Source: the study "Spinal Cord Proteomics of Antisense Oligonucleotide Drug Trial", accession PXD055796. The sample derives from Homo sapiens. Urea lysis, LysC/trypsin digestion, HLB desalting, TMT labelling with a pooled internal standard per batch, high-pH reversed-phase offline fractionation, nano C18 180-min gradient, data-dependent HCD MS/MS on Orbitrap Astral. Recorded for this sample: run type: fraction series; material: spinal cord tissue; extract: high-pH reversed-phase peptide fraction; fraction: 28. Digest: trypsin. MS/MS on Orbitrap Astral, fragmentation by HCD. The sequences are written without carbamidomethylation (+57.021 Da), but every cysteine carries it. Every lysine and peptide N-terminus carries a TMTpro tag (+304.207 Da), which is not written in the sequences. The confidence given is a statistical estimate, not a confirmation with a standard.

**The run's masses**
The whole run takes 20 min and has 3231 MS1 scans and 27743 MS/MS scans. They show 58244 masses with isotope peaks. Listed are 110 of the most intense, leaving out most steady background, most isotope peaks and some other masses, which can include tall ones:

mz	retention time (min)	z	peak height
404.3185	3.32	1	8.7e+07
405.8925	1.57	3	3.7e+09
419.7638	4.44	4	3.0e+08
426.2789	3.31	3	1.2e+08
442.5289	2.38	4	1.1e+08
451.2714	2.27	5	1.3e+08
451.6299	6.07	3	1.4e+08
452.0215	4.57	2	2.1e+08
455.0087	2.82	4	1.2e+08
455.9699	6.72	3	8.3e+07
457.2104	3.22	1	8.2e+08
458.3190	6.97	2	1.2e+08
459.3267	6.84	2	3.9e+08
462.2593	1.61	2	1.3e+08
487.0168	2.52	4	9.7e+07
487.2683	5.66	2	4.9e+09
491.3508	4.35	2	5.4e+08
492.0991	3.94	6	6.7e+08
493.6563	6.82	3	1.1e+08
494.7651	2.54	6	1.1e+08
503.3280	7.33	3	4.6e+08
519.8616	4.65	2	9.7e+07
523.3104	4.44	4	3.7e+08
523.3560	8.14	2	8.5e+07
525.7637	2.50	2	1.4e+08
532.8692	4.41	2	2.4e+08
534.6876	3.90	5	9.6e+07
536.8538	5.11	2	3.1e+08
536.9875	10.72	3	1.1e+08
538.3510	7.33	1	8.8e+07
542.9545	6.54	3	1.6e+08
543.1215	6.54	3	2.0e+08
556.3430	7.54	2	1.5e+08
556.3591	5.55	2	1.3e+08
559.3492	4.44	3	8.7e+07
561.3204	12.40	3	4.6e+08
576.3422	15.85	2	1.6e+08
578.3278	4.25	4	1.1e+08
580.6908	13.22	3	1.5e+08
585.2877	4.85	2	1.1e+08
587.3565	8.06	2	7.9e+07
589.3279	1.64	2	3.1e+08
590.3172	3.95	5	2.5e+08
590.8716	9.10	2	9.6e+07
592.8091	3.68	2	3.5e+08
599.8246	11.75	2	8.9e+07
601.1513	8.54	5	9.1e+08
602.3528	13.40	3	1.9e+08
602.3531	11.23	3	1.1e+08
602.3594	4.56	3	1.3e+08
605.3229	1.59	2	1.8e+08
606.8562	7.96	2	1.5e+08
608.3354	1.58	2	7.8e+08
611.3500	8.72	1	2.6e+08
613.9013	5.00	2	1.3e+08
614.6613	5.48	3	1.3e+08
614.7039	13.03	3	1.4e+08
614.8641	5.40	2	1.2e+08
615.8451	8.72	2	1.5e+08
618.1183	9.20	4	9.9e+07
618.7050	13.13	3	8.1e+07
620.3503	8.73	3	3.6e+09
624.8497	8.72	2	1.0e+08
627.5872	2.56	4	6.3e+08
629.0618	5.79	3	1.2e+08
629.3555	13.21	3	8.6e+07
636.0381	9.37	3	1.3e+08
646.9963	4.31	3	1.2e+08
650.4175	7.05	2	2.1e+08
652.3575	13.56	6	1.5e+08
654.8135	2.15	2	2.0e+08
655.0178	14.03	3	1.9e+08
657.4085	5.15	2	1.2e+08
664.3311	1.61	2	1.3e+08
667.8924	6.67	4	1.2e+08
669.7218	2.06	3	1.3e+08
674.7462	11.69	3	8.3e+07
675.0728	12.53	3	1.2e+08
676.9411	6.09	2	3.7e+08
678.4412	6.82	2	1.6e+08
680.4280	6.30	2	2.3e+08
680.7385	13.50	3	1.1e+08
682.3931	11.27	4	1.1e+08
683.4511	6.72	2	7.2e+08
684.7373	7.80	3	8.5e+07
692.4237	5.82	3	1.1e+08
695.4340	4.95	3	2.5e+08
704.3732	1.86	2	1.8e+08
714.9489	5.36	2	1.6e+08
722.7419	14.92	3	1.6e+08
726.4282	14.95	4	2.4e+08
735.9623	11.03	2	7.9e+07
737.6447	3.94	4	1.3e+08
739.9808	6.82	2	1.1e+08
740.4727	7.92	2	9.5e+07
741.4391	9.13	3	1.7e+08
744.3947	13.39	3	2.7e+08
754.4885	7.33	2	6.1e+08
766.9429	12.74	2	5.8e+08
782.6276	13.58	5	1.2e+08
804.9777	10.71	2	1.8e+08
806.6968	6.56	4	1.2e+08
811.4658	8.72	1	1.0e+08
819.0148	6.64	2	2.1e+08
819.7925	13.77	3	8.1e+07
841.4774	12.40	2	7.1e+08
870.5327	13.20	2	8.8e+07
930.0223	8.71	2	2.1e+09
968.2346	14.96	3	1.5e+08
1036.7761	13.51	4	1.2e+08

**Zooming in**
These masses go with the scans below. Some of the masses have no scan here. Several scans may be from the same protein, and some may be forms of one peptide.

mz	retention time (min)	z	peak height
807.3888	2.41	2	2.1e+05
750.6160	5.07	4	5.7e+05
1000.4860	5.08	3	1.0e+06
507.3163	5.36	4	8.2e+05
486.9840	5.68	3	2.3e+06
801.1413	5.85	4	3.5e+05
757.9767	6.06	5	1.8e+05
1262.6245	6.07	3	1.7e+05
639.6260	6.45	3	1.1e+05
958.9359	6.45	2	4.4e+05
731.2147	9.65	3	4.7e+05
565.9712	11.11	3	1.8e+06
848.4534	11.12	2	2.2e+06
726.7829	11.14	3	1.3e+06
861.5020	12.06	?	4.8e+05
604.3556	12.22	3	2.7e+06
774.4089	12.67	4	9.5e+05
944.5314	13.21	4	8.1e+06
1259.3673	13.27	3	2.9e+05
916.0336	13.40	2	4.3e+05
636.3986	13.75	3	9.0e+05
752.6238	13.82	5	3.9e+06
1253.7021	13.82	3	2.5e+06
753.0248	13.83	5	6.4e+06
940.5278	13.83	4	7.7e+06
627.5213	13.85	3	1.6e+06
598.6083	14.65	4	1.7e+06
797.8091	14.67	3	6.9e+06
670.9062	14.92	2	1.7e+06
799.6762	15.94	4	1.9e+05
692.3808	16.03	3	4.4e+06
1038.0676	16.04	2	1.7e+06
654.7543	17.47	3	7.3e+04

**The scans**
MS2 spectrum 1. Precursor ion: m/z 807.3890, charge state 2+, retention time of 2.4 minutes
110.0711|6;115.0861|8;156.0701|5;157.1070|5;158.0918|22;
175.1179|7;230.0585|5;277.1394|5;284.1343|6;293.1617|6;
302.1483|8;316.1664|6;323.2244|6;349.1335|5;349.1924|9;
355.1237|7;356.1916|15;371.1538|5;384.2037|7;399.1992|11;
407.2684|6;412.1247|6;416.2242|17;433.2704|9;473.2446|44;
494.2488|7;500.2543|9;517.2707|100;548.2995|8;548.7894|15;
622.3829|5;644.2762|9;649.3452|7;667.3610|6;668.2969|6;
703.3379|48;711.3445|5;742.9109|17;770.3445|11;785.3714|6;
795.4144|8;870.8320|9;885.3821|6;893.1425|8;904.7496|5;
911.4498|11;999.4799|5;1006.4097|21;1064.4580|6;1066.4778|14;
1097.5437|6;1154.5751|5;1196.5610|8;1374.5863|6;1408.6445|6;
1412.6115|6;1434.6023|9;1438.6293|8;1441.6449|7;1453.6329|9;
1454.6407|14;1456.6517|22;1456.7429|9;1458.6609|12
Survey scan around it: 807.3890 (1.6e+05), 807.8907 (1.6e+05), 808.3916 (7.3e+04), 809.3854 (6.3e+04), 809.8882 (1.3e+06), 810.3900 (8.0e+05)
Sequence: QDTFDADTPGSR
Certainty: very high, 99%
Alternatives: none
Source protein: Voltage-dependent L-type calcium channel subunit beta-1 (CACNB1, Q02641)
Marked peaks: {"157.11": "y1-H2O", "158.09": "y1-NH3", "175.12": "y1", "302.15": "y3-NH3", "371.15": "DTPG internal", "399.20": "y4-NH3", "416.22": "y4", "433.27": "b1", "517.27": "y5", "548.30": "b2", "649.35": "b3", "703.34": "y7", "911.45": "b5", "1066.48": "y10"}

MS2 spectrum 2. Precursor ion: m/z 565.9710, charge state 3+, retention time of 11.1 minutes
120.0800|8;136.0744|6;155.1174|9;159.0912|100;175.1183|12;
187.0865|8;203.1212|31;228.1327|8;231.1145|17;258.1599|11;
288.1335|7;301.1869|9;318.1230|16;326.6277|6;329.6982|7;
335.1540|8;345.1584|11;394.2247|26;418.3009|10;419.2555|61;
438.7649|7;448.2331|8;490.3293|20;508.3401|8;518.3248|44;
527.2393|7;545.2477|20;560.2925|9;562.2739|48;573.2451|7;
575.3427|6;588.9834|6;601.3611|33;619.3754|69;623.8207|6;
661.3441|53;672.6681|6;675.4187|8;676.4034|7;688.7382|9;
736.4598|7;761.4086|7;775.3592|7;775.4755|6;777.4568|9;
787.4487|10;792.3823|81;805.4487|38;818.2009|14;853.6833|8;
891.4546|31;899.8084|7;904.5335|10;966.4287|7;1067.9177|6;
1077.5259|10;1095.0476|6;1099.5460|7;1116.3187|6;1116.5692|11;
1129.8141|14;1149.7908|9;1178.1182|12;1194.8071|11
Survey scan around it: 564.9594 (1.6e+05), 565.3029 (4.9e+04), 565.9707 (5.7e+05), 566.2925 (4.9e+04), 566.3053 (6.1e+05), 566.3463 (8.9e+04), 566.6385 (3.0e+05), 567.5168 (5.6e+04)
Sequence: NVTWVMVNLCR
Certainty: very high, 99%
Alternatives: none
Source protein: Importin subunit alpha-3 (KPNA4, O00629)
Marked peaks: {"159.09": "immonium W", "175.12": "y1", "203.12": "VM-CO internal", "228.13": "NL internal", "231.11": "VM internal", "288.13": "TW internal", "318.12": "y2-NH3", "335.15": "y2", "345.16": "MVN internal", "419.26": "b1", "448.23": "y3", "490.33": "a2", "518.32": "b2", "545.25": "y4-NH3", "560.29": "prec-NH3+++", "562.27": "y4", "601.36": "b3-H2O", "619.38": "b3", "661.34": "y5", "775.36": "y6-NH3", "777.46": "a4", "787.45": "b4-H2O", "792.38": "y6", "805.45": "b4", "891.45": "y7", "904.53": "b5", "1077.53": "y8"}

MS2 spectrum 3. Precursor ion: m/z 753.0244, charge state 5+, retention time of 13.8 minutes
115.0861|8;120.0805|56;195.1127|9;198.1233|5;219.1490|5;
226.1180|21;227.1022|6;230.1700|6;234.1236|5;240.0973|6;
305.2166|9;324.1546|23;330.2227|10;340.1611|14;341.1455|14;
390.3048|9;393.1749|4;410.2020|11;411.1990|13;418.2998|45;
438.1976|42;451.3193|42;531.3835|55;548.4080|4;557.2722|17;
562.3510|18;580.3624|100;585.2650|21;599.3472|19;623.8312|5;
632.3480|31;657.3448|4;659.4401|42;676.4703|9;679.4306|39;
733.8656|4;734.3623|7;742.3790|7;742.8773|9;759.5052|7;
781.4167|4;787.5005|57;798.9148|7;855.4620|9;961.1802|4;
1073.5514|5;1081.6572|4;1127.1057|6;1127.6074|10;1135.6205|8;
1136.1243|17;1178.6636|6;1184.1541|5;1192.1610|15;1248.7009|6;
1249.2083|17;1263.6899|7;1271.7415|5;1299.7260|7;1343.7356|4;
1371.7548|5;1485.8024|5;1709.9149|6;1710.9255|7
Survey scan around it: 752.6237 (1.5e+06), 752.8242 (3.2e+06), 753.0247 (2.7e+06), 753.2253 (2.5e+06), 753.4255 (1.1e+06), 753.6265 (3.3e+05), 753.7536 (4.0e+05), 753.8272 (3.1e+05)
Sequence: LIQQPQNASMFVNRPALGILPPENFVEK isolated at M+2
Certainty: high, 90%
Alternatives: none
Source protein: 4-aminobutyrate aminotransferase, mitochondrial (ABAT, P80404)
Marked peaks: {"120.08": "immonium F", "195.11": "PP internal", "198.12": "QP-CO internal", "226.12": "QP internal", "227.10": "PE internal", "305.22": "intact tag", "324.15": "PPE internal", "340.16": "PQN internal", "341.15": "PEN internal", "390.30": "a1", "411.20": "PQNA internal", "418.30": "b1", "438.20": "PPEN internal", "451.32": "y1", "531.38": "b2", "562.35": "y2-H2O", "580.36": "y2", "585.27": "PPENF internal", "623.83": "y8-NH3++", "632.35": "y8++", "659.44": "b3", "679.43": "y3", "759.51": "a4", "787.50": "b4", "1127.11": "b18-NH3++", "1127.61": "b18-NH3++ 13C", "1135.62": "b18++", "1136.12": "b18++ 13C", "1192.16": "b19++", "1248.70": "b20++", "1249.21": "b20++ 13C", "1263.69": "y8"}

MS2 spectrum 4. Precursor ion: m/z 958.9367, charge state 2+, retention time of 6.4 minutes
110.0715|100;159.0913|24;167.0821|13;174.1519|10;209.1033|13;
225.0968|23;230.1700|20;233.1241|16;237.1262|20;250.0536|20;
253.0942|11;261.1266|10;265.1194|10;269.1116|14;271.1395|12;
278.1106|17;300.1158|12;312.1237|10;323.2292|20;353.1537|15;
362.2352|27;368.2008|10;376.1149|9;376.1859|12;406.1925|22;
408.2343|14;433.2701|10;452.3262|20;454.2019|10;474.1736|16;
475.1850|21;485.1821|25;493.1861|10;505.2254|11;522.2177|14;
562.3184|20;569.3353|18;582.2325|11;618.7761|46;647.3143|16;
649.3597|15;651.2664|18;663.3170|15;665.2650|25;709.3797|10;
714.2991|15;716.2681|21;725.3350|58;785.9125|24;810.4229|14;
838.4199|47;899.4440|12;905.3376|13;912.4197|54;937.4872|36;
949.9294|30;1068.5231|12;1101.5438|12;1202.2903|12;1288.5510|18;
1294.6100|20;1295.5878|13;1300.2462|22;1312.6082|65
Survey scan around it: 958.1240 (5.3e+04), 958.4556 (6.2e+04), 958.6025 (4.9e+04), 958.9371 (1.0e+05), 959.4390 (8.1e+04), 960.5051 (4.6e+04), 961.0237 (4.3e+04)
Sequence: QEFEVMEDHAGTYG
Certainty: very high, 99%
Alternatives: none
Source protein: Microtubule-associated protein tau (MAPT, P10636)
Marked peaks: {"110.07": "immonium H", "376.11": "MED internal", "376.19": "FEV internal", "433.27": "b1", "475.19": "VMED internal", "505.23": "EFEV internal", "562.32": "b2", "709.38": "b3", "725.34": "b9++", "810.42": "a4", "838.42": "b4", "912.42": "b13-H2O++", "937.49": "b5", "949.93": "prec-H2O++", "1068.52": "b6", "1294.61": "b8-H2O", "1295.59": "b8-NH3", "1312.61": "b8"}

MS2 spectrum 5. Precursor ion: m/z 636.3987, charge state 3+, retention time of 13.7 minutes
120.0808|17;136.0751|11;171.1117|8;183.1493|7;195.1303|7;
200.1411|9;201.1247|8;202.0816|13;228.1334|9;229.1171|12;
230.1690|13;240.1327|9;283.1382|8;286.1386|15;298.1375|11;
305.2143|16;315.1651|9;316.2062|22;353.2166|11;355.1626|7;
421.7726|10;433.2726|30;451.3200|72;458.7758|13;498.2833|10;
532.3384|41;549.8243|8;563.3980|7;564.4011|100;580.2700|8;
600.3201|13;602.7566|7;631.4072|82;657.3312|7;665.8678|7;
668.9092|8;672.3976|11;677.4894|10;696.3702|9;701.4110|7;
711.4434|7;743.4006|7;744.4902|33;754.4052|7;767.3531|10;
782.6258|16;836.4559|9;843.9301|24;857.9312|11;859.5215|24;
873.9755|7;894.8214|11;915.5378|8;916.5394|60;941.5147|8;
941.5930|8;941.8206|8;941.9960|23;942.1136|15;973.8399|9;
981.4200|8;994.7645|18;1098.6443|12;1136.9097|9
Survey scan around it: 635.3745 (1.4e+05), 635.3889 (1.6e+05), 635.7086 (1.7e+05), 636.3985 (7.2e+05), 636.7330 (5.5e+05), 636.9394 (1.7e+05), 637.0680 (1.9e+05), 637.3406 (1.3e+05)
Sequence: QVVLDGLSNILK
Certainty: very high, 99%
Alternatives: none
Source protein: Importin subunit alpha-3 (KPNA4, O00629)
Marked peaks: {"171.11": "GL internal", "201.12": "LS internal", "202.08": "SN internal", "228.13": "NI internal", "229.12": "LD internal", "286.14": "LDG internal", "305.21": "intact tag", "315.17": "LSN internal", "433.27": "b1", "451.32": "y1", "532.34": "b2", "564.40": "y2", "631.41": "b3", "677.49": "y3", "744.49": "b4", "859.52": "b5", "916.54": "b6", "1098.64": "b8-H2O"}

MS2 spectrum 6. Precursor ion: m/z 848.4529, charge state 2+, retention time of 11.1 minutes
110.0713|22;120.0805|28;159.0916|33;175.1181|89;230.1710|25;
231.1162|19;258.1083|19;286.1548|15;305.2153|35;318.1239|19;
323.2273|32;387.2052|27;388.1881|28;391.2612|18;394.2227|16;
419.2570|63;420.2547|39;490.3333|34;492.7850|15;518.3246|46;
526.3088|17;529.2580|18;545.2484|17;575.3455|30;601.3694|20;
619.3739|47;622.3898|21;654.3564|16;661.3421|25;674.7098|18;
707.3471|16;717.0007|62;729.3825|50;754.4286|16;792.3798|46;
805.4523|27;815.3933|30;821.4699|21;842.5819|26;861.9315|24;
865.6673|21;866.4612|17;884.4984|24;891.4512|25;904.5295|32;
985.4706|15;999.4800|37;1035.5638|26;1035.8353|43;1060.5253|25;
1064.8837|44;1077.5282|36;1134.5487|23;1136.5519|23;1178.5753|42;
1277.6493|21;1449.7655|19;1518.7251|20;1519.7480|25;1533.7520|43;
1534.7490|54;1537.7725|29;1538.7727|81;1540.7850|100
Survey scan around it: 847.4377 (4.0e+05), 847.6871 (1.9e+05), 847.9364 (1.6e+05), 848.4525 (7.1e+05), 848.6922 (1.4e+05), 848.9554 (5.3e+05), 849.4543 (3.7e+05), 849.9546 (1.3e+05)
Same neutral mass as scan 2, at another charge and at about the same time. Shared peaks include that scan's b3, b4, b5, y1, y5, y6, y7 and y8.
Sequence: NVTWVMVNLCR
Certainty: very high, 99%
Alternatives: none
Source protein: Importin subunit alpha-3 (KPNA4, O00629)
Marked peaks: {"159.09": "immonium W", "175.12": "y1", "305.22": "intact tag", "318.12": "y2-NH3", "388.19": "y6-NH3++", "391.26": "a1", "419.26": "b1", "490.33": "a2", "518.32": "b2", "545.25": "y4-NH3", "601.37": "b3-H2O", "619.37": "b3", "661.34": "y5", "792.38": "y6", "805.45": "b4", "891.45": "y7", "904.53": "b5", "1035.56": "b6", "1077.53": "y8", "1178.58": "y9", "1277.65": "y10"}

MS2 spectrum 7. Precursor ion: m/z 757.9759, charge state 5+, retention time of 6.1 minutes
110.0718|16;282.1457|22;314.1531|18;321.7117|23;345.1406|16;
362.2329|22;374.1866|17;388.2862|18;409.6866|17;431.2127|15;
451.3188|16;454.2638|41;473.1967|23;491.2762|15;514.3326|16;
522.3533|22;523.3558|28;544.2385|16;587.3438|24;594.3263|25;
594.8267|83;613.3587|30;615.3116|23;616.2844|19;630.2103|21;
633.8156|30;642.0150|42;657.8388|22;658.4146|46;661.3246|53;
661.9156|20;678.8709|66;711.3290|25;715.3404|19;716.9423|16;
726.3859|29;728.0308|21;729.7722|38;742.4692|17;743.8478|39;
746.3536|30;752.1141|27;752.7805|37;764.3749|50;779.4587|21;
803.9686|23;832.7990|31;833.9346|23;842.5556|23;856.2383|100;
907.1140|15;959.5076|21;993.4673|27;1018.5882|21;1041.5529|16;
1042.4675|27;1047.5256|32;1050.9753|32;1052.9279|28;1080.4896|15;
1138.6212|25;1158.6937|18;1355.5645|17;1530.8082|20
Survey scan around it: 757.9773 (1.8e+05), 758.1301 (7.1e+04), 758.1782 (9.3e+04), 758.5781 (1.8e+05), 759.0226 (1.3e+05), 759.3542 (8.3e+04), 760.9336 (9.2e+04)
Sequence: GEGESPPVNGTDEAAGATGDAIEPAPPSQGAEAK
Certainty: high, 90%
Alternatives: none
Source protein: MARCKS-related protein (MARCKSL1, P49006)
Marked peaks: {"282.15": "SPP internal", "345.14": "ATGD internal", "362.23": "b1", "451.32": "y1", "454.26": "y6++", "491.28": "b2", "522.35": "y2", "594.83": "y9++", "678.87": "y11++", "746.35": "b5-H2O", "764.37": "b5", "779.46": "y5"}

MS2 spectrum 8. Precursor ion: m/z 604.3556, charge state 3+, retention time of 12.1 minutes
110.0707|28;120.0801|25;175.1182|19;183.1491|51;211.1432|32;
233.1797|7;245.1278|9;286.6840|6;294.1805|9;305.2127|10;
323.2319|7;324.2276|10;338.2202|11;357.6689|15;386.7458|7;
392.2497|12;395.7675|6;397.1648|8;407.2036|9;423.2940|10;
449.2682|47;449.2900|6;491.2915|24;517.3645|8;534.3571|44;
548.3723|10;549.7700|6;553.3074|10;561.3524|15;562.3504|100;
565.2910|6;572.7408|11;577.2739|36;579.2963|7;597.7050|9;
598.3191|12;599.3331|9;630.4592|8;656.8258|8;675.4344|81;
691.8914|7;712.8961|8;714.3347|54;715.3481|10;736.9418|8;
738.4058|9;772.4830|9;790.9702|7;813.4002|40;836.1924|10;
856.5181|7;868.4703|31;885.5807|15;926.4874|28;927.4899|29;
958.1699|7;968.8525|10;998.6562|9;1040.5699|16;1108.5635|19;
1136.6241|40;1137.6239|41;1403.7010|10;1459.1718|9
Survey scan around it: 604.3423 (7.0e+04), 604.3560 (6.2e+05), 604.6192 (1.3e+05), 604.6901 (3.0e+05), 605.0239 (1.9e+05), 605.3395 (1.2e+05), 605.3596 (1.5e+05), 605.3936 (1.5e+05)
Sequence: SGILPILVHCLER
Certainty: very high, 99%
Alternatives: none
Source protein: Importin subunit alpha-3 (KPNA4, O00629)
Marked peaks: {"110.07": "immonium H", "175.12": "y1", "183.15": "LP-CO internal", "211.14": "LP internal", "305.21": "intact tag", "324.23": "ILP internal", "357.67": "y5++", "392.25": "b1", "397.16": "VHC internal", "407.20": "y6++", "423.29": "PILV internal", "449.27": "b2", "534.36": "a3", "562.35": "b3", "577.27": "y4", "675.43": "b4", "714.33": "y5", "772.48": "b5", "813.40": "y6", "885.58": "b6", "926.49": "y7", "927.49": "y7 13C", "998.66": "b7", "1136.62": "y9", "1137.62": "y9 13C"}

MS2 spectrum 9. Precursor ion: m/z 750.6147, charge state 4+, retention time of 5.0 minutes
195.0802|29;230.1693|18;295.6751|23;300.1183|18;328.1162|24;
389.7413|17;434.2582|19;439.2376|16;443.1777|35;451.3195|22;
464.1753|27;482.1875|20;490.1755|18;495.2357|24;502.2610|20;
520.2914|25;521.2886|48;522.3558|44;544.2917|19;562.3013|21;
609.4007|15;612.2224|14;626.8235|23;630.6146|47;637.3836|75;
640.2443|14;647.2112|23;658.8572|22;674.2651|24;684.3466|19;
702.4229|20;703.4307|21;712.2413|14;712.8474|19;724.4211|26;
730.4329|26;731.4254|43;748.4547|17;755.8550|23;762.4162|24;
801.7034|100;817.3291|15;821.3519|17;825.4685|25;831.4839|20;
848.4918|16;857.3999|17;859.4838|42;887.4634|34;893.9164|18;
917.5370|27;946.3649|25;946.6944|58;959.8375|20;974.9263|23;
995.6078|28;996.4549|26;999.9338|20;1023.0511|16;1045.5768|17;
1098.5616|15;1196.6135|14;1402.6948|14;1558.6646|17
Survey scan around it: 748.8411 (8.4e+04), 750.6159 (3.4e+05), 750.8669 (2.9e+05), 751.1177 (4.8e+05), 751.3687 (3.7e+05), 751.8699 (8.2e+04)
Sequence: ESPLQTPTEDGSEEPGSETSDAK
Certainty: very high, 99%
Alternatives: none
Source protein: Microtubule-associated protein tau (MAPT, P10636)
Marked peaks: {"434.26": "b1", "443.18": "PTED internal", "451.32": "y1", "521.29": "b2", "522.36": "y2", "637.38": "y3", "703.43": "a4", "724.42": "y4", "731.43": "b4", "825.47": "y5", "831.48": "a5", "859.48": "b5", "1098.56": "y8", "1402.69": "b10"}

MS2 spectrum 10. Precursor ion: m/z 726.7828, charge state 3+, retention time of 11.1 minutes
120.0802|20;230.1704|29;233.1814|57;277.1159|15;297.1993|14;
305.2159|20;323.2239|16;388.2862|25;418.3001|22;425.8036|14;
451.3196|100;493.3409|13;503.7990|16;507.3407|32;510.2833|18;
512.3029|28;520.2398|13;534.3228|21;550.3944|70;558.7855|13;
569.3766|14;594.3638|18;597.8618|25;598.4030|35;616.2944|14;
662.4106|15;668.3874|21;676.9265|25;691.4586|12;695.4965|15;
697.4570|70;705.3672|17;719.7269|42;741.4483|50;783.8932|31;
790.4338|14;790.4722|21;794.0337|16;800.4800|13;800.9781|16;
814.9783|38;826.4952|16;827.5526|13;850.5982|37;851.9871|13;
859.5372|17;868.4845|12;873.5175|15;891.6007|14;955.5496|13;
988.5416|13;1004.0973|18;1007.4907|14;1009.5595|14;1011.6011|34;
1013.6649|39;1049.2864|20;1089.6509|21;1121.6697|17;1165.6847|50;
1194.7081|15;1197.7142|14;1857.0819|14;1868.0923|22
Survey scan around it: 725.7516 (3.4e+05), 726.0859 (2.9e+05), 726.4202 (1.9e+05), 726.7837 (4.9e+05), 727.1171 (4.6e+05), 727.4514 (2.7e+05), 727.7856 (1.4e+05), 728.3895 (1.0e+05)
Sequence: LKYPLEEFVK
Certainty: very high, 99%
Alternatives: none
Source protein: 4-aminobutyrate aminotransferase, mitochondrial (ABAT, P80404)
Marked peaks: {"120.08": "immonium F", "305.22": "intact tag", "418.30": "b1", "425.80": "b2++", "451.32": "y1", "507.34": "b3++", "550.39": "y2", "616.29": "PLEEF internal", "676.93": "b6++", "697.46": "y3", "741.45": "b7++", "814.98": "b8++", "826.50": "y4", "850.60": "b2", "955.55": "y5", "1013.66": "b3", "1165.68": "y7"}

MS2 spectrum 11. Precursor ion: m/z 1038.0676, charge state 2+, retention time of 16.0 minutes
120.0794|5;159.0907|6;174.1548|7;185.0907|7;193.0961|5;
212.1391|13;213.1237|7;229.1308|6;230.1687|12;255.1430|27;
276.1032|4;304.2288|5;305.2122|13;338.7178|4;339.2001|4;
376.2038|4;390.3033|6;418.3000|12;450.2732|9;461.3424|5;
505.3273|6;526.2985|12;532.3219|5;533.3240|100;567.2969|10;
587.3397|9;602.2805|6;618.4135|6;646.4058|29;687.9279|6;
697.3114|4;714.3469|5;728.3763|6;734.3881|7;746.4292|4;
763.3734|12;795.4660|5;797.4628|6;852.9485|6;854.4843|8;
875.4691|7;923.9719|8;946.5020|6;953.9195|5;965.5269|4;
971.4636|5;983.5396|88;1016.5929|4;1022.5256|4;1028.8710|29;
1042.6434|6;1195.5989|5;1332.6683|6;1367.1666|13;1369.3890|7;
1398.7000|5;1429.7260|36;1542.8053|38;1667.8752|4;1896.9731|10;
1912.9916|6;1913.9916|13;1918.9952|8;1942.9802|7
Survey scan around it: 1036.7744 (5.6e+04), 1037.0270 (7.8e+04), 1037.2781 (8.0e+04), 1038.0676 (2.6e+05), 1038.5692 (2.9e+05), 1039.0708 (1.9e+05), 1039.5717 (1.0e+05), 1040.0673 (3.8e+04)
Sequence: IDIPSFDWPIAPFPR
Certainty: very high, 99%
Alternatives: none
Source protein: 4-aminobutyrate aminotransferase, mitochondrial (ABAT, P80404)
Marked peaks: {"120.08": "immonium F", "159.09": "immonium W", "185.09": "PS internal", "255.14": "y2-NH3", "305.21": "intact tag", "390.30": "a1", "418.30": "b1", "505.33": "a2", "526.30": "PIAPF internal", "533.32": "b2", "618.41": "a3", "646.41": "b3", "797.46": "y7", "983.54": "y8", "1332.67": "y11", "1429.73": "y12", "1542.81": "y13"}

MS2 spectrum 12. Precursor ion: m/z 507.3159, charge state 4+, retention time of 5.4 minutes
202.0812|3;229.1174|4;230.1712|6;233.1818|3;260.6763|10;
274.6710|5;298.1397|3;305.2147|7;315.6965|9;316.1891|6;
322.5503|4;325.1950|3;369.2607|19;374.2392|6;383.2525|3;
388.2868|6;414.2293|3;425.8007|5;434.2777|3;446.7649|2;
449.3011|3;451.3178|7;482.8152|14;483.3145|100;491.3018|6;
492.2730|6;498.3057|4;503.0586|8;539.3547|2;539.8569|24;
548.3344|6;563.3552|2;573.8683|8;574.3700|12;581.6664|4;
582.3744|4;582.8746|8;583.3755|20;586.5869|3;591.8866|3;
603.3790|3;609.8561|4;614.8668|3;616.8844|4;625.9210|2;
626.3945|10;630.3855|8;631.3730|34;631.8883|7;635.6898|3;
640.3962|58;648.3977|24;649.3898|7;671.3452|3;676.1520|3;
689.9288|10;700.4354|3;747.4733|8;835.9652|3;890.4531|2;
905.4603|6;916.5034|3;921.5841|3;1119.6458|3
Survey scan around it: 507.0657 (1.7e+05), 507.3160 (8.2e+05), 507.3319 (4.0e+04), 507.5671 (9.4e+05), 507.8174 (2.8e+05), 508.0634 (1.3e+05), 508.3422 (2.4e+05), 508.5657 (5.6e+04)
Sequence: KLDLSNVQS[-18.0106]K
Certainty: high, 90%
Alternatives: none
Source protein: Microtubule-associated protein tau (MAPT, P10636)
Marked peaks: {"202.08": "SN internal", "229.12": "LD internal", "260.68": "y2++", "305.21": "intact tag", "315.70": "y3-H2O++", "316.19": "y3-NH3++", "369.26": "b1++", "374.24": "y4++", "425.80": "b2++", "451.32": "y1", "483.31": "b3++", "503.06": "prec-NH3++++", "539.86": "b4++", "574.37": "b5-H2O++", "583.38": "b5++", "630.39": "y3-H2O", "631.37": "y3-NH3", "631.89": "b6-NH3++", "640.40": "b6++", "648.40": "y3", "689.93": "b7++", "747.47": "y4"}

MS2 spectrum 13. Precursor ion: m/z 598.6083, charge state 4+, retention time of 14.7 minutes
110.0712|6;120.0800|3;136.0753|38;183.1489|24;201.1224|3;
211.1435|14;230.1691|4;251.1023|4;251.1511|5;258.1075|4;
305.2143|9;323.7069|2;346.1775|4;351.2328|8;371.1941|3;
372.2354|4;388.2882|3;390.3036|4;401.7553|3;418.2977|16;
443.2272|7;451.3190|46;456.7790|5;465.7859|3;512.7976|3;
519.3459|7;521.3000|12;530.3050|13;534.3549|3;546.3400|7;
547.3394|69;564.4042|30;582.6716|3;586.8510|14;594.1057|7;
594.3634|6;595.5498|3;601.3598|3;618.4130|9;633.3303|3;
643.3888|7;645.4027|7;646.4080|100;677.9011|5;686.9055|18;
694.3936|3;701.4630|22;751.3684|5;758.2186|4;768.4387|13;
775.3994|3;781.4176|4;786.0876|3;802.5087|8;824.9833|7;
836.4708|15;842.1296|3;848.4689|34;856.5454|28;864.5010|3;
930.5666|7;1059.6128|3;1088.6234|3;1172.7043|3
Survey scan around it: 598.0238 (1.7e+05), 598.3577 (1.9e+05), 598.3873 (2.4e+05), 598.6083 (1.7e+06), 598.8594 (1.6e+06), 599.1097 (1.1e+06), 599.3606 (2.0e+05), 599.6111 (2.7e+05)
Sequence: IEVPLYSLLEQTHLK
Certainty: very high, 99%
Alternatives: none
Source protein: Heat shock protein 105 kDa (HSPH1, Q92598)
Marked peaks: {"110.07": "immonium H", "136.08": "immonium Y", "183.15": "PL-CO internal", "201.12": "SL internal", "211.14": "PL internal", "251.10": "YS internal", "251.15": "HL internal", "258.11": "EQ internal", "305.21": "intact tag", "351.23": "y3++", "371.19": "LEQ internal", "390.30": "a1", "401.76": "y4++", "418.30": "b1", "451.32": "y1", "456.78": "y5-H2O++", "465.79": "y5++", "519.35": "a2", "521.30": "y6-H2O++", "530.31": "y6++", "547.34": "b2", "564.40": "y2", "582.67": "y12+++", "586.85": "y7++", "594.11": "prec-H2O++++", "618.41": "a3", "643.39": "y8++", "646.41": "b3", "677.90": "y9-H2O++", "686.91": "y9++", "701.46": "y3", "768.44": "y10++", "802.51": "y4", "824.98": "y11++", "856.55": "b5", "864.50": "y12-H2O++", "930.57": "y5", "1059.61": "y6", "1088.62": "b7-H2O", "1172.70": "y7"}

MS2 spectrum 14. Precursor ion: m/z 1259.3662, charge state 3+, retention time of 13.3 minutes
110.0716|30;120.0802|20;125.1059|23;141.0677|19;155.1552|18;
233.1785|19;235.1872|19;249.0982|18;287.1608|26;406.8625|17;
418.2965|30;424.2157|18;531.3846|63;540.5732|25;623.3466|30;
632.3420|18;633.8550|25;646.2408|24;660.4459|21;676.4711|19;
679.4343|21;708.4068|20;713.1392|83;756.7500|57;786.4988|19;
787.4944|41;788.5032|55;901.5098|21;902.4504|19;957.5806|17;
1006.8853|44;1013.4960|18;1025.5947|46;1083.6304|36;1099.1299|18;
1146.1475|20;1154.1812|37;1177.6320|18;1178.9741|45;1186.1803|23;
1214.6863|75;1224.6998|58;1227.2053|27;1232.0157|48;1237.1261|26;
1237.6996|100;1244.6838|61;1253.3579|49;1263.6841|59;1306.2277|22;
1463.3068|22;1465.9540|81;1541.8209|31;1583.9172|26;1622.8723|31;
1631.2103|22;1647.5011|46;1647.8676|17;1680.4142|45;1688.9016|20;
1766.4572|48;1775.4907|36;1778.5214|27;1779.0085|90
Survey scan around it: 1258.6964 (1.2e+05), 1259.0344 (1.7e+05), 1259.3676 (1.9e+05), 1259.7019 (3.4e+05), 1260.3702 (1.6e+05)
Sequence: LIQQPQNASM[+15.9949]FVNRPALGILPPENFVEK isolated at M+1
Certainty: low, 45%
Alternatives: none
Source protein: 4-aminobutyrate aminotransferase, mitochondrial (ABAT, P80404), if the peptide is right
Marked peaks: {"120.08": "immonium F", "418.30": "b1", "531.38": "b2", "623.35": "y8-H2O++", "632.34": "y8++", "679.43": "y3", "787.49": "b4", "788.50": "b4 13C", "1099.13": "y17++", "1237.70": "prec-CH4SO+++", "1253.36": "prec-NH3+++", "1263.68": "y8", "1622.87": "y26++"}

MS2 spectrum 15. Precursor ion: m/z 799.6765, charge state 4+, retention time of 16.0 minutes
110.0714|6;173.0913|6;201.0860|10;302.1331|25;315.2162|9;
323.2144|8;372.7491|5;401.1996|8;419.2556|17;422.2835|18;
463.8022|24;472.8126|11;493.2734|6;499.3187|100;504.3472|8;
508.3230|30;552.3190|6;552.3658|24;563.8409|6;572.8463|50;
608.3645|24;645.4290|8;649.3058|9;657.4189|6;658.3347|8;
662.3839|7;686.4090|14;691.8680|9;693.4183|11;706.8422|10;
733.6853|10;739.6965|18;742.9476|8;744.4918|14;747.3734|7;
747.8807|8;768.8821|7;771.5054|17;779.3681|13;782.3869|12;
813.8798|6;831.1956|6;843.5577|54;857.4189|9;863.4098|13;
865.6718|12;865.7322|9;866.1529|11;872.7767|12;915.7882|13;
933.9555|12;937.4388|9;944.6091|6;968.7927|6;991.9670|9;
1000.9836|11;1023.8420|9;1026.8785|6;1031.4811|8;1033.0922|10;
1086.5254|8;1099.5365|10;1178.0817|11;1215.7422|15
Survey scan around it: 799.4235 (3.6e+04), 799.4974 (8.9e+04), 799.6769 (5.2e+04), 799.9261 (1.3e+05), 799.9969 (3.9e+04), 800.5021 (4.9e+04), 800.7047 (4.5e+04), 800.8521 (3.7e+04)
Sequence: VM[+15.9949]YMGEEHLFSVEQITAMLLTK isolated at M+1
Certainty: very low, 20%
Alternatives: VMYM[+15.9949]GEEHLFSVEQITAMLLTK isolated at M+1, very low, 15%
Source protein: Heat shock protein 105 kDa (HSPH1, Q92598), if the peptide is right
Marked peaks, taking the likeliest candidate: {"110.07": "immonium H", "552.37": "y2", "649.31": "b8++", "779.37": "b10++", "813.88": "b11-H2O++", "863.41": "b12-H2O++", "991.97": "b14-H2O++", "1000.98": "b14++", "1031.48": "b6", "1099.54": "b16-NH3++"}

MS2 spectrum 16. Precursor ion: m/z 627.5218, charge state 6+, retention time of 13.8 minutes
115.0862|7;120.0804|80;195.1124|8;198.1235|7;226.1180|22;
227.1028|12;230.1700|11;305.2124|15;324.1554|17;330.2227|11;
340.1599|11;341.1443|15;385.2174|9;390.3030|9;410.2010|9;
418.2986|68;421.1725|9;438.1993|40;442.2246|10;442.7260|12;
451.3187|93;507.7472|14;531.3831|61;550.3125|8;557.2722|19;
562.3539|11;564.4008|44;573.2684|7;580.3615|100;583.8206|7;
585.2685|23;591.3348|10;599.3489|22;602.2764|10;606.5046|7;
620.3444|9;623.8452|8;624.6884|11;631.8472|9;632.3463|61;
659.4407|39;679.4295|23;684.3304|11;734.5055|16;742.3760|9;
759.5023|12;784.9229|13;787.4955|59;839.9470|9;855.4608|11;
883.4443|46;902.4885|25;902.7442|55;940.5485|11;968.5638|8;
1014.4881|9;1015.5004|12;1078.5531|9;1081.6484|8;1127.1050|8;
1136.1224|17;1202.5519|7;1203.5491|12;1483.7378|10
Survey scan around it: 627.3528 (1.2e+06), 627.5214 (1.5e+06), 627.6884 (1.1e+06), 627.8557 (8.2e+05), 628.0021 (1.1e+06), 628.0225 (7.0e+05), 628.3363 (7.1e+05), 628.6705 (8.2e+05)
Sequence: LIQQPQNASMFVNRPALGILPPENFVEK isolated at M+1
Certainty: high, 85%
Alternatives: none
Source protein: 4-aminobutyrate aminotransferase, mitochondrial (ABAT, P80404)
Marked peaks: {"120.08": "immonium F", "195.11": "PP internal", "198.12": "QP-CO internal", "226.12": "QP internal", "227.10": "PE internal", "305.21": "intact tag", "324.16": "PPE internal", "340.16": "PQN internal", "341.14": "PEN internal", "390.30": "a1", "418.30": "b1", "438.20": "PPEN internal", "451.32": "y1", "531.38": "b2", "562.35": "y2-H2O", "580.36": "y2", "583.82": "y7++", "585.27": "PPENF internal", "632.35": "y8++", "659.44": "b3", "679.43": "y3", "684.33": "PPENFV internal", "759.50": "a4", "787.50": "b4", "940.55": "y5", "1127.11": "b18-NH3++"}

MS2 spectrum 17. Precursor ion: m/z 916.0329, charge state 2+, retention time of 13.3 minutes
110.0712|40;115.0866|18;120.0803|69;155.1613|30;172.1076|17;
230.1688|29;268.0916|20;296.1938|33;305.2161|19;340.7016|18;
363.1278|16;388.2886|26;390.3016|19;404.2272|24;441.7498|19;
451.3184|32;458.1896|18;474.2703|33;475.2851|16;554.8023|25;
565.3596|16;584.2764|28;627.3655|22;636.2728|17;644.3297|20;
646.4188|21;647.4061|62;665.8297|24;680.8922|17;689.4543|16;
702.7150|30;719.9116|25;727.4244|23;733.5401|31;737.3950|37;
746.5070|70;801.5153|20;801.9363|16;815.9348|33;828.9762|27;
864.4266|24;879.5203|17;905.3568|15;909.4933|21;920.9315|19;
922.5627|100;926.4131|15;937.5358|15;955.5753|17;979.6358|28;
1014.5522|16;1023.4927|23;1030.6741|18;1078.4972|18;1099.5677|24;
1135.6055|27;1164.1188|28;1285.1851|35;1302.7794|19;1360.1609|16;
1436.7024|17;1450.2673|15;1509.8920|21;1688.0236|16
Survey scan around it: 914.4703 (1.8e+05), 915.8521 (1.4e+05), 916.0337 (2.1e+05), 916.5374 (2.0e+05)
Sequence: LGTAFDPFLGGK
Certainty: low, 45%
Alternatives: none
Source protein: Heat shock protein 105 kDa (HSPH1, Q92598), if the peptide is right
Marked peaks: {"120.08": "immonium F", "390.30": "a1", "451.32": "y1", "565.36": "y3", "647.41": "b4", "909.49": "b6", "922.56": "y6", "1135.61": "b8-H2O"}

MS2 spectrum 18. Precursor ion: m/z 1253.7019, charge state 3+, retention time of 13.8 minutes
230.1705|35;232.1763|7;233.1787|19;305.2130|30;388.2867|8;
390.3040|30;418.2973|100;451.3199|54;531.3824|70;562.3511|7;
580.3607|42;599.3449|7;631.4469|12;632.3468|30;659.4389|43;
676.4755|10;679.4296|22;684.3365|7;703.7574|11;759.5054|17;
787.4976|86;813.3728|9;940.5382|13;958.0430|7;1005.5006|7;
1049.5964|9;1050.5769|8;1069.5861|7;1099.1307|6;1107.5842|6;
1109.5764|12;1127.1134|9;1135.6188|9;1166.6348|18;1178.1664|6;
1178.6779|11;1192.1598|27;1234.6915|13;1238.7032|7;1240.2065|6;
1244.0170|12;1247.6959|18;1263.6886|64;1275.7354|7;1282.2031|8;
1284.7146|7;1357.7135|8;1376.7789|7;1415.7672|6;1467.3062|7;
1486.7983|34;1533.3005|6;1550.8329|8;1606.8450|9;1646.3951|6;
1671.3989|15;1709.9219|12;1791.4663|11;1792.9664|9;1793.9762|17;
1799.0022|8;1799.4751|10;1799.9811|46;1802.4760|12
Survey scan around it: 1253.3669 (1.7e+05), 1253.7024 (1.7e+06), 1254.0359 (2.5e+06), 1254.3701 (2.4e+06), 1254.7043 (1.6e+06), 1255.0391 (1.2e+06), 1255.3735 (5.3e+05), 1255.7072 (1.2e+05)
Sequence: LIQQPQNASMFVNRPALGILPPENFVEK
Certainty: very high, 99%
Alternatives: none
Source protein: 4-aminobutyrate aminotransferase, mitochondrial (ABAT, P80404)
Marked peaks: {"305.21": "intact tag", "390.30": "a1", "418.30": "b1", "451.32": "y1", "531.38": "b2", "562.35": "y2-H2O", "580.36": "y2", "631.45": "a3", "632.35": "y8++", "659.44": "b3", "679.43": "y3", "684.34": "PPENFV internal", "759.51": "a4", "787.50": "b4", "940.54": "y5", "1049.60": "y16++", "1050.58": "b16++", "1069.59": "y6", "1099.13": "y17++", "1127.11": "b18-NH3++", "1135.62": "b18++", "1166.63": "y7", "1192.16": "b19++", "1240.21": "b20-NH3++", "1247.70": "prec-H2O+++", "1263.69": "y8", "1284.71": "b9", "1376.78": "y9", "1415.77": "b10", "1467.31": "b24++", "1486.80": "y24++", "1550.83": "y25++", "1646.40": "b27-NH3++", "1671.40": "y27++"}

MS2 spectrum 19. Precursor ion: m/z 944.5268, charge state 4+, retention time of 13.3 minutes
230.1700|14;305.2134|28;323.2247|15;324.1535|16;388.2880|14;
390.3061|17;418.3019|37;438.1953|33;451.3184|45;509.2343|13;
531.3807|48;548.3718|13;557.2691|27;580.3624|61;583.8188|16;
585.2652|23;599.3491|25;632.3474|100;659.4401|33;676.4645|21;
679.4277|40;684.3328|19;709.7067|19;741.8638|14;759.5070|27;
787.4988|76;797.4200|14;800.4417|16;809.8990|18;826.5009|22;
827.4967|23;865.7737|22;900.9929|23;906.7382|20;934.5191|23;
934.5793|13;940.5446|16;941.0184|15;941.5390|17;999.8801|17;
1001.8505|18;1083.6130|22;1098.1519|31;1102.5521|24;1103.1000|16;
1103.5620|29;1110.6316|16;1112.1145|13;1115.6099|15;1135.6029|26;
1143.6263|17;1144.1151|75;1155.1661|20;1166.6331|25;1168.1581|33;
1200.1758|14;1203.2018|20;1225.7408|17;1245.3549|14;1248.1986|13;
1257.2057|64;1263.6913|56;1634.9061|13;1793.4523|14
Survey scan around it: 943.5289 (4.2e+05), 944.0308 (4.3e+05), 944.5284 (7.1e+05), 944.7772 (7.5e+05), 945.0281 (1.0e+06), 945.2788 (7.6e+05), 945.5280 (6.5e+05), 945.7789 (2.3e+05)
Relative to scan 18, the neutral mass is about 15.99 Da heavier. Shared peaks include that scan's b4, y1, y2, y3, y5, y7, y8 and y8++. Shifted by that mass, divided by the ion's charge: that scan's b18++ to 1143.63, b19++ to 1200.18.
Sequence: LIQQPQNASM[+15.9949]FVNRPALGILPPENFVEK
Certainty: high, 90%
Alternatives: none
Source protein: 4-aminobutyrate aminotransferase, mitochondrial (ABAT, P80404)
Marked peaks: {"305.21": "intact tag", "324.15": "PPE internal", "390.31": "a1", "418.30": "b1", "438.20": "PPEN internal", "451.32": "y1", "531.38": "b2", "580.36": "y2", "583.82": "y7++", "585.27": "PPENF internal", "632.35": "y8++", "659.44": "b3", "679.43": "y3", "684.33": "PPENFV internal", "759.51": "a4", "787.50": "b4", "826.50": "y4", "827.50": "y4 13C", "940.54": "y5", "1143.63": "b18++", "1166.63": "y7", "1200.18": "b19++", "1248.20": "b20-NH3++", "1263.69": "y8"}

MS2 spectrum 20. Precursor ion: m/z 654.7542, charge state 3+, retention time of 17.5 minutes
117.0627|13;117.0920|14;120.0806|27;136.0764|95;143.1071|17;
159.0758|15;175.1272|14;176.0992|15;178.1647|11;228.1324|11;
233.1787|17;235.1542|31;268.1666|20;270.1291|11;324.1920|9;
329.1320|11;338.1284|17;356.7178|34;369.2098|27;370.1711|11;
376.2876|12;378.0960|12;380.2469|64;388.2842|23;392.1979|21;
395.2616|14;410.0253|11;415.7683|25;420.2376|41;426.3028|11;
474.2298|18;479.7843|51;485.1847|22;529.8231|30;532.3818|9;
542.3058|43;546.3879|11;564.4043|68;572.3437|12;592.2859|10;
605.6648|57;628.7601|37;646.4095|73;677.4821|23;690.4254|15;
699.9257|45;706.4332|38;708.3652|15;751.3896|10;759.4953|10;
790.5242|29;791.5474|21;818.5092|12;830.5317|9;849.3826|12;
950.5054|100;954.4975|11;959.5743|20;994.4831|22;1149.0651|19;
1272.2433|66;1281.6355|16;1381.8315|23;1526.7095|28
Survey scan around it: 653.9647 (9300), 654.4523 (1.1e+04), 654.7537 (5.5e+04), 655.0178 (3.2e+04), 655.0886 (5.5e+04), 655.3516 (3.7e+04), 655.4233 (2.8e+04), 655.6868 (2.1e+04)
Sequence: N[+0.9840]LLLAEVINIIK
Certainty: very high, 99%
Alternatives: none
Source protein: 4-aminobutyrate aminotransferase, mitochondrial (ABAT, P80404)
Marked peaks: {"420.24": "b1", "564.40": "y2", "646.41": "b3", "677.48": "y3", "759.50": "b4", "830.53": "b5", "959.57": "b6", "1381.83": "b10-NH3"}

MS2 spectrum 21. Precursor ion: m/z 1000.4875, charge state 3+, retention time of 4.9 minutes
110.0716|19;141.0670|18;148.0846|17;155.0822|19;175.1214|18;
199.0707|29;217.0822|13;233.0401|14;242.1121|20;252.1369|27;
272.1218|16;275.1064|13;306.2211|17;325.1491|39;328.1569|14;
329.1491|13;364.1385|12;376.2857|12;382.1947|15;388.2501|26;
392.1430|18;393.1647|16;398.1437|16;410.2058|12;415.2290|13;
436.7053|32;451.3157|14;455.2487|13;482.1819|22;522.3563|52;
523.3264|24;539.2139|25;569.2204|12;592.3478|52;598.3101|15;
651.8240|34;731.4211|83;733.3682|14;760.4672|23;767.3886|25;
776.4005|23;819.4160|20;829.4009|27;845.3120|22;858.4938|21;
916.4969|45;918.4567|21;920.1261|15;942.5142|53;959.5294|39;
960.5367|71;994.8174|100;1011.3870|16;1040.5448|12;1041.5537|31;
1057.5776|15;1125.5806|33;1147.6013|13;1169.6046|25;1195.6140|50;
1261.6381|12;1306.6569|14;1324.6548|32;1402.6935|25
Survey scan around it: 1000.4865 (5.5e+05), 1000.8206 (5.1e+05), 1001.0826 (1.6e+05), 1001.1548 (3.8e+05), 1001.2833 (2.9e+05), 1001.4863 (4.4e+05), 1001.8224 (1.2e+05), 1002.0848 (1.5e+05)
The same neutral mass as scan 9, in a different charge state and at about the same time. Recurring here: that scan's b4, b10, y1 and y2.
Sequence: ESPLQTPTEDGSEEPGSETSDAK
Certainty: high, 90%
Alternatives: none
Source protein: Microtubule-associated protein tau (MAPT, P10636)
Marked peaks: {"242.11": "PGS internal", "451.32": "y1", "522.36": "y2", "598.31": "y9++", "731.42": "b4", "942.51": "b6-H2O", "960.54": "b6", "994.82": "prec-NH3+++", "1040.54": "b7-NH3", "1041.55": "y7", "1057.58": "b7", "1195.61": "y9", "1306.66": "y10-H2O", "1324.65": "y10", "1402.69": "b10"}

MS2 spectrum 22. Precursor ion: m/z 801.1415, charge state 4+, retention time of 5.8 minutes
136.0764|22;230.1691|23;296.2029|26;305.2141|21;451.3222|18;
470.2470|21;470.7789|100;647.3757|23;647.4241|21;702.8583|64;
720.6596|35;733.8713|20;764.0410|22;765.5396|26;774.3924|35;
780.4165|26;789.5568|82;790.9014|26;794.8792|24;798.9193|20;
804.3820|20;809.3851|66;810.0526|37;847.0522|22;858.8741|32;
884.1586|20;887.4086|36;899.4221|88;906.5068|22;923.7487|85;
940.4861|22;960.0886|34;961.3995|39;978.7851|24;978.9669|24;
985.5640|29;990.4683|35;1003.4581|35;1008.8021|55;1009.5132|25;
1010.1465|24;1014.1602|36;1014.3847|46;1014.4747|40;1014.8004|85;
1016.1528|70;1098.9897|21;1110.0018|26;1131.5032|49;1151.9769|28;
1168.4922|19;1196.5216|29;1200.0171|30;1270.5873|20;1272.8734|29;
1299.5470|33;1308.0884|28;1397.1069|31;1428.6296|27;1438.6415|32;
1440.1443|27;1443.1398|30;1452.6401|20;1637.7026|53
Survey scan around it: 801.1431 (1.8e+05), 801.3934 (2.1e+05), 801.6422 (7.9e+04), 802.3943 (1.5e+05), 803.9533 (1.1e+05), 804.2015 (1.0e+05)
Sequence: ENVEYIEREESDGEYDEFGRK
Certainty: high, 90%
Alternatives: none
Source protein: Zinc finger Ran-binding domain-containing protein 2 (ZRANB2, O95218)
Marked peaks: {"136.08": "immonium Y", "305.21": "intact tag", "451.32": "y1", "470.78": "y5++", "647.38": "b3", "647.42": "y3-NH3", "702.86": "y9++", "733.87": "b9++", "794.88": "y11-H2O++", "809.39": "y17+++", "899.42": "b12++", "1131.50": "b16++"}

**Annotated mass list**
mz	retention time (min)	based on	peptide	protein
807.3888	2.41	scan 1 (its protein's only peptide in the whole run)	QDTFDADTPGSR	CACNB1 (rests on one peptide)
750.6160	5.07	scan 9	ESPLQTPTEDGSEEPGSETSDAK	MAPT
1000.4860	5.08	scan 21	ESPLQTPTEDGSEEPGSETSDAK	MAPT
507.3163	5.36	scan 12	KLDLSNVQS[-18.0106]K	MAPT
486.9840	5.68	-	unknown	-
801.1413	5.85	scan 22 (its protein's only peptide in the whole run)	ENVEYIEREESDGEYDEFGRK	ZRANB2 (rests on one peptide)
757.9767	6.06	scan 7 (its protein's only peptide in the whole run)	GEGESPPVNGTDEAAGATGDAIEPAPPSQGAEAK	MARCKSL1 (rests on one peptide)
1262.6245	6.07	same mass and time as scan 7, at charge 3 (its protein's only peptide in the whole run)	GEGESPPVNGTDEAAGATGDAIEPAPPSQGAEAK	MARCKSL1 (rests on one peptide)
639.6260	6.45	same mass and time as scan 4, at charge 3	QEFEVMEDHAGTYG	MAPT
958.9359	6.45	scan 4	QEFEVMEDHAGTYG	MAPT
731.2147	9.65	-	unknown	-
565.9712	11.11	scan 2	NVTWVMVNLCR	KPNA4
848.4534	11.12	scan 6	NVTWVMVNLCR	KPNA4
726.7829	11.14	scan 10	LKYPLEEFVK	ABAT
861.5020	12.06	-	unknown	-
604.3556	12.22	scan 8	SGILPILVHCLER	KPNA4
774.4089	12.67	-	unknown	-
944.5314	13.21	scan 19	LIQQPQNASM[+15.9949]FVNRPALGILPPENFVEK	ABAT
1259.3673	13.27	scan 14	LIQQPQNASM[+15.9949]FVNRPALGILPPENFVEK isolated at M+1 (only a guess)	ABAT, if the peptide is right
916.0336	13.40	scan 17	LGTAFDPFLGGK (only a guess)	HSPH1, if the peptide is right
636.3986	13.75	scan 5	QVVLDGLSNILK	KPNA4
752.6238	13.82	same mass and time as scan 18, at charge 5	LIQQPQNASMFVNRPALGILPPENFVEK	ABAT
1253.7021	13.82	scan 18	LIQQPQNASMFVNRPALGILPPENFVEK	ABAT
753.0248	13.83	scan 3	LIQQPQNASMFVNRPALGILPPENFVEK isolated at M+2	ABAT
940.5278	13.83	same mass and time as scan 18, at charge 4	LIQQPQNASMFVNRPALGILPPENFVEK	ABAT
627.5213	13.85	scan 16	LIQQPQNASMFVNRPALGILPPENFVEK isolated at M+1	ABAT
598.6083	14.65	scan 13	IEVPLYSLLEQTHLK	HSPH1
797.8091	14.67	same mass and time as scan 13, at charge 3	IEVPLYSLLEQTHLK	HSPH1
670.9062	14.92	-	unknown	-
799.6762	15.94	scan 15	VM[+15.9949]YMGEEHLFSVEQITAMLLTK isolated at M+1 (only a guess)	HSPH1, if the peptide is right
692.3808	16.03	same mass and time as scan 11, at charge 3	IDIPSFDWPIAPFPR	ABAT
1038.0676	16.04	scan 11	IDIPSFDWPIAPFPR	ABAT
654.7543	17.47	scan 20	N[+0.9840]LLLAEVINIIK	ABAT

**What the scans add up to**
- Scans 2, 5, 6 and 8: 3 peptides of Importin subunit alpha-3 (KPNA4, O00629). These scans cover residues 113-125, 219-229 and 429-440 of its 521 residues.
- Scans 3, 10, 11, 16, 18, 19 and 20: 4 peptides of 4-aminobutyrate aminotransferase, mitochondrial (ABAT, P80404). These scans cover residues 115-142, 236-260 and 389-400 of its 500 residues. Scan 14 may belong here too.
- Scans 4, 9, 12 and 21: 3 peptides of Microtubule-associated protein tau (MAPT, P10636). These scans cover residues 6-19, 45-67 and 598-607 of its 758 residues.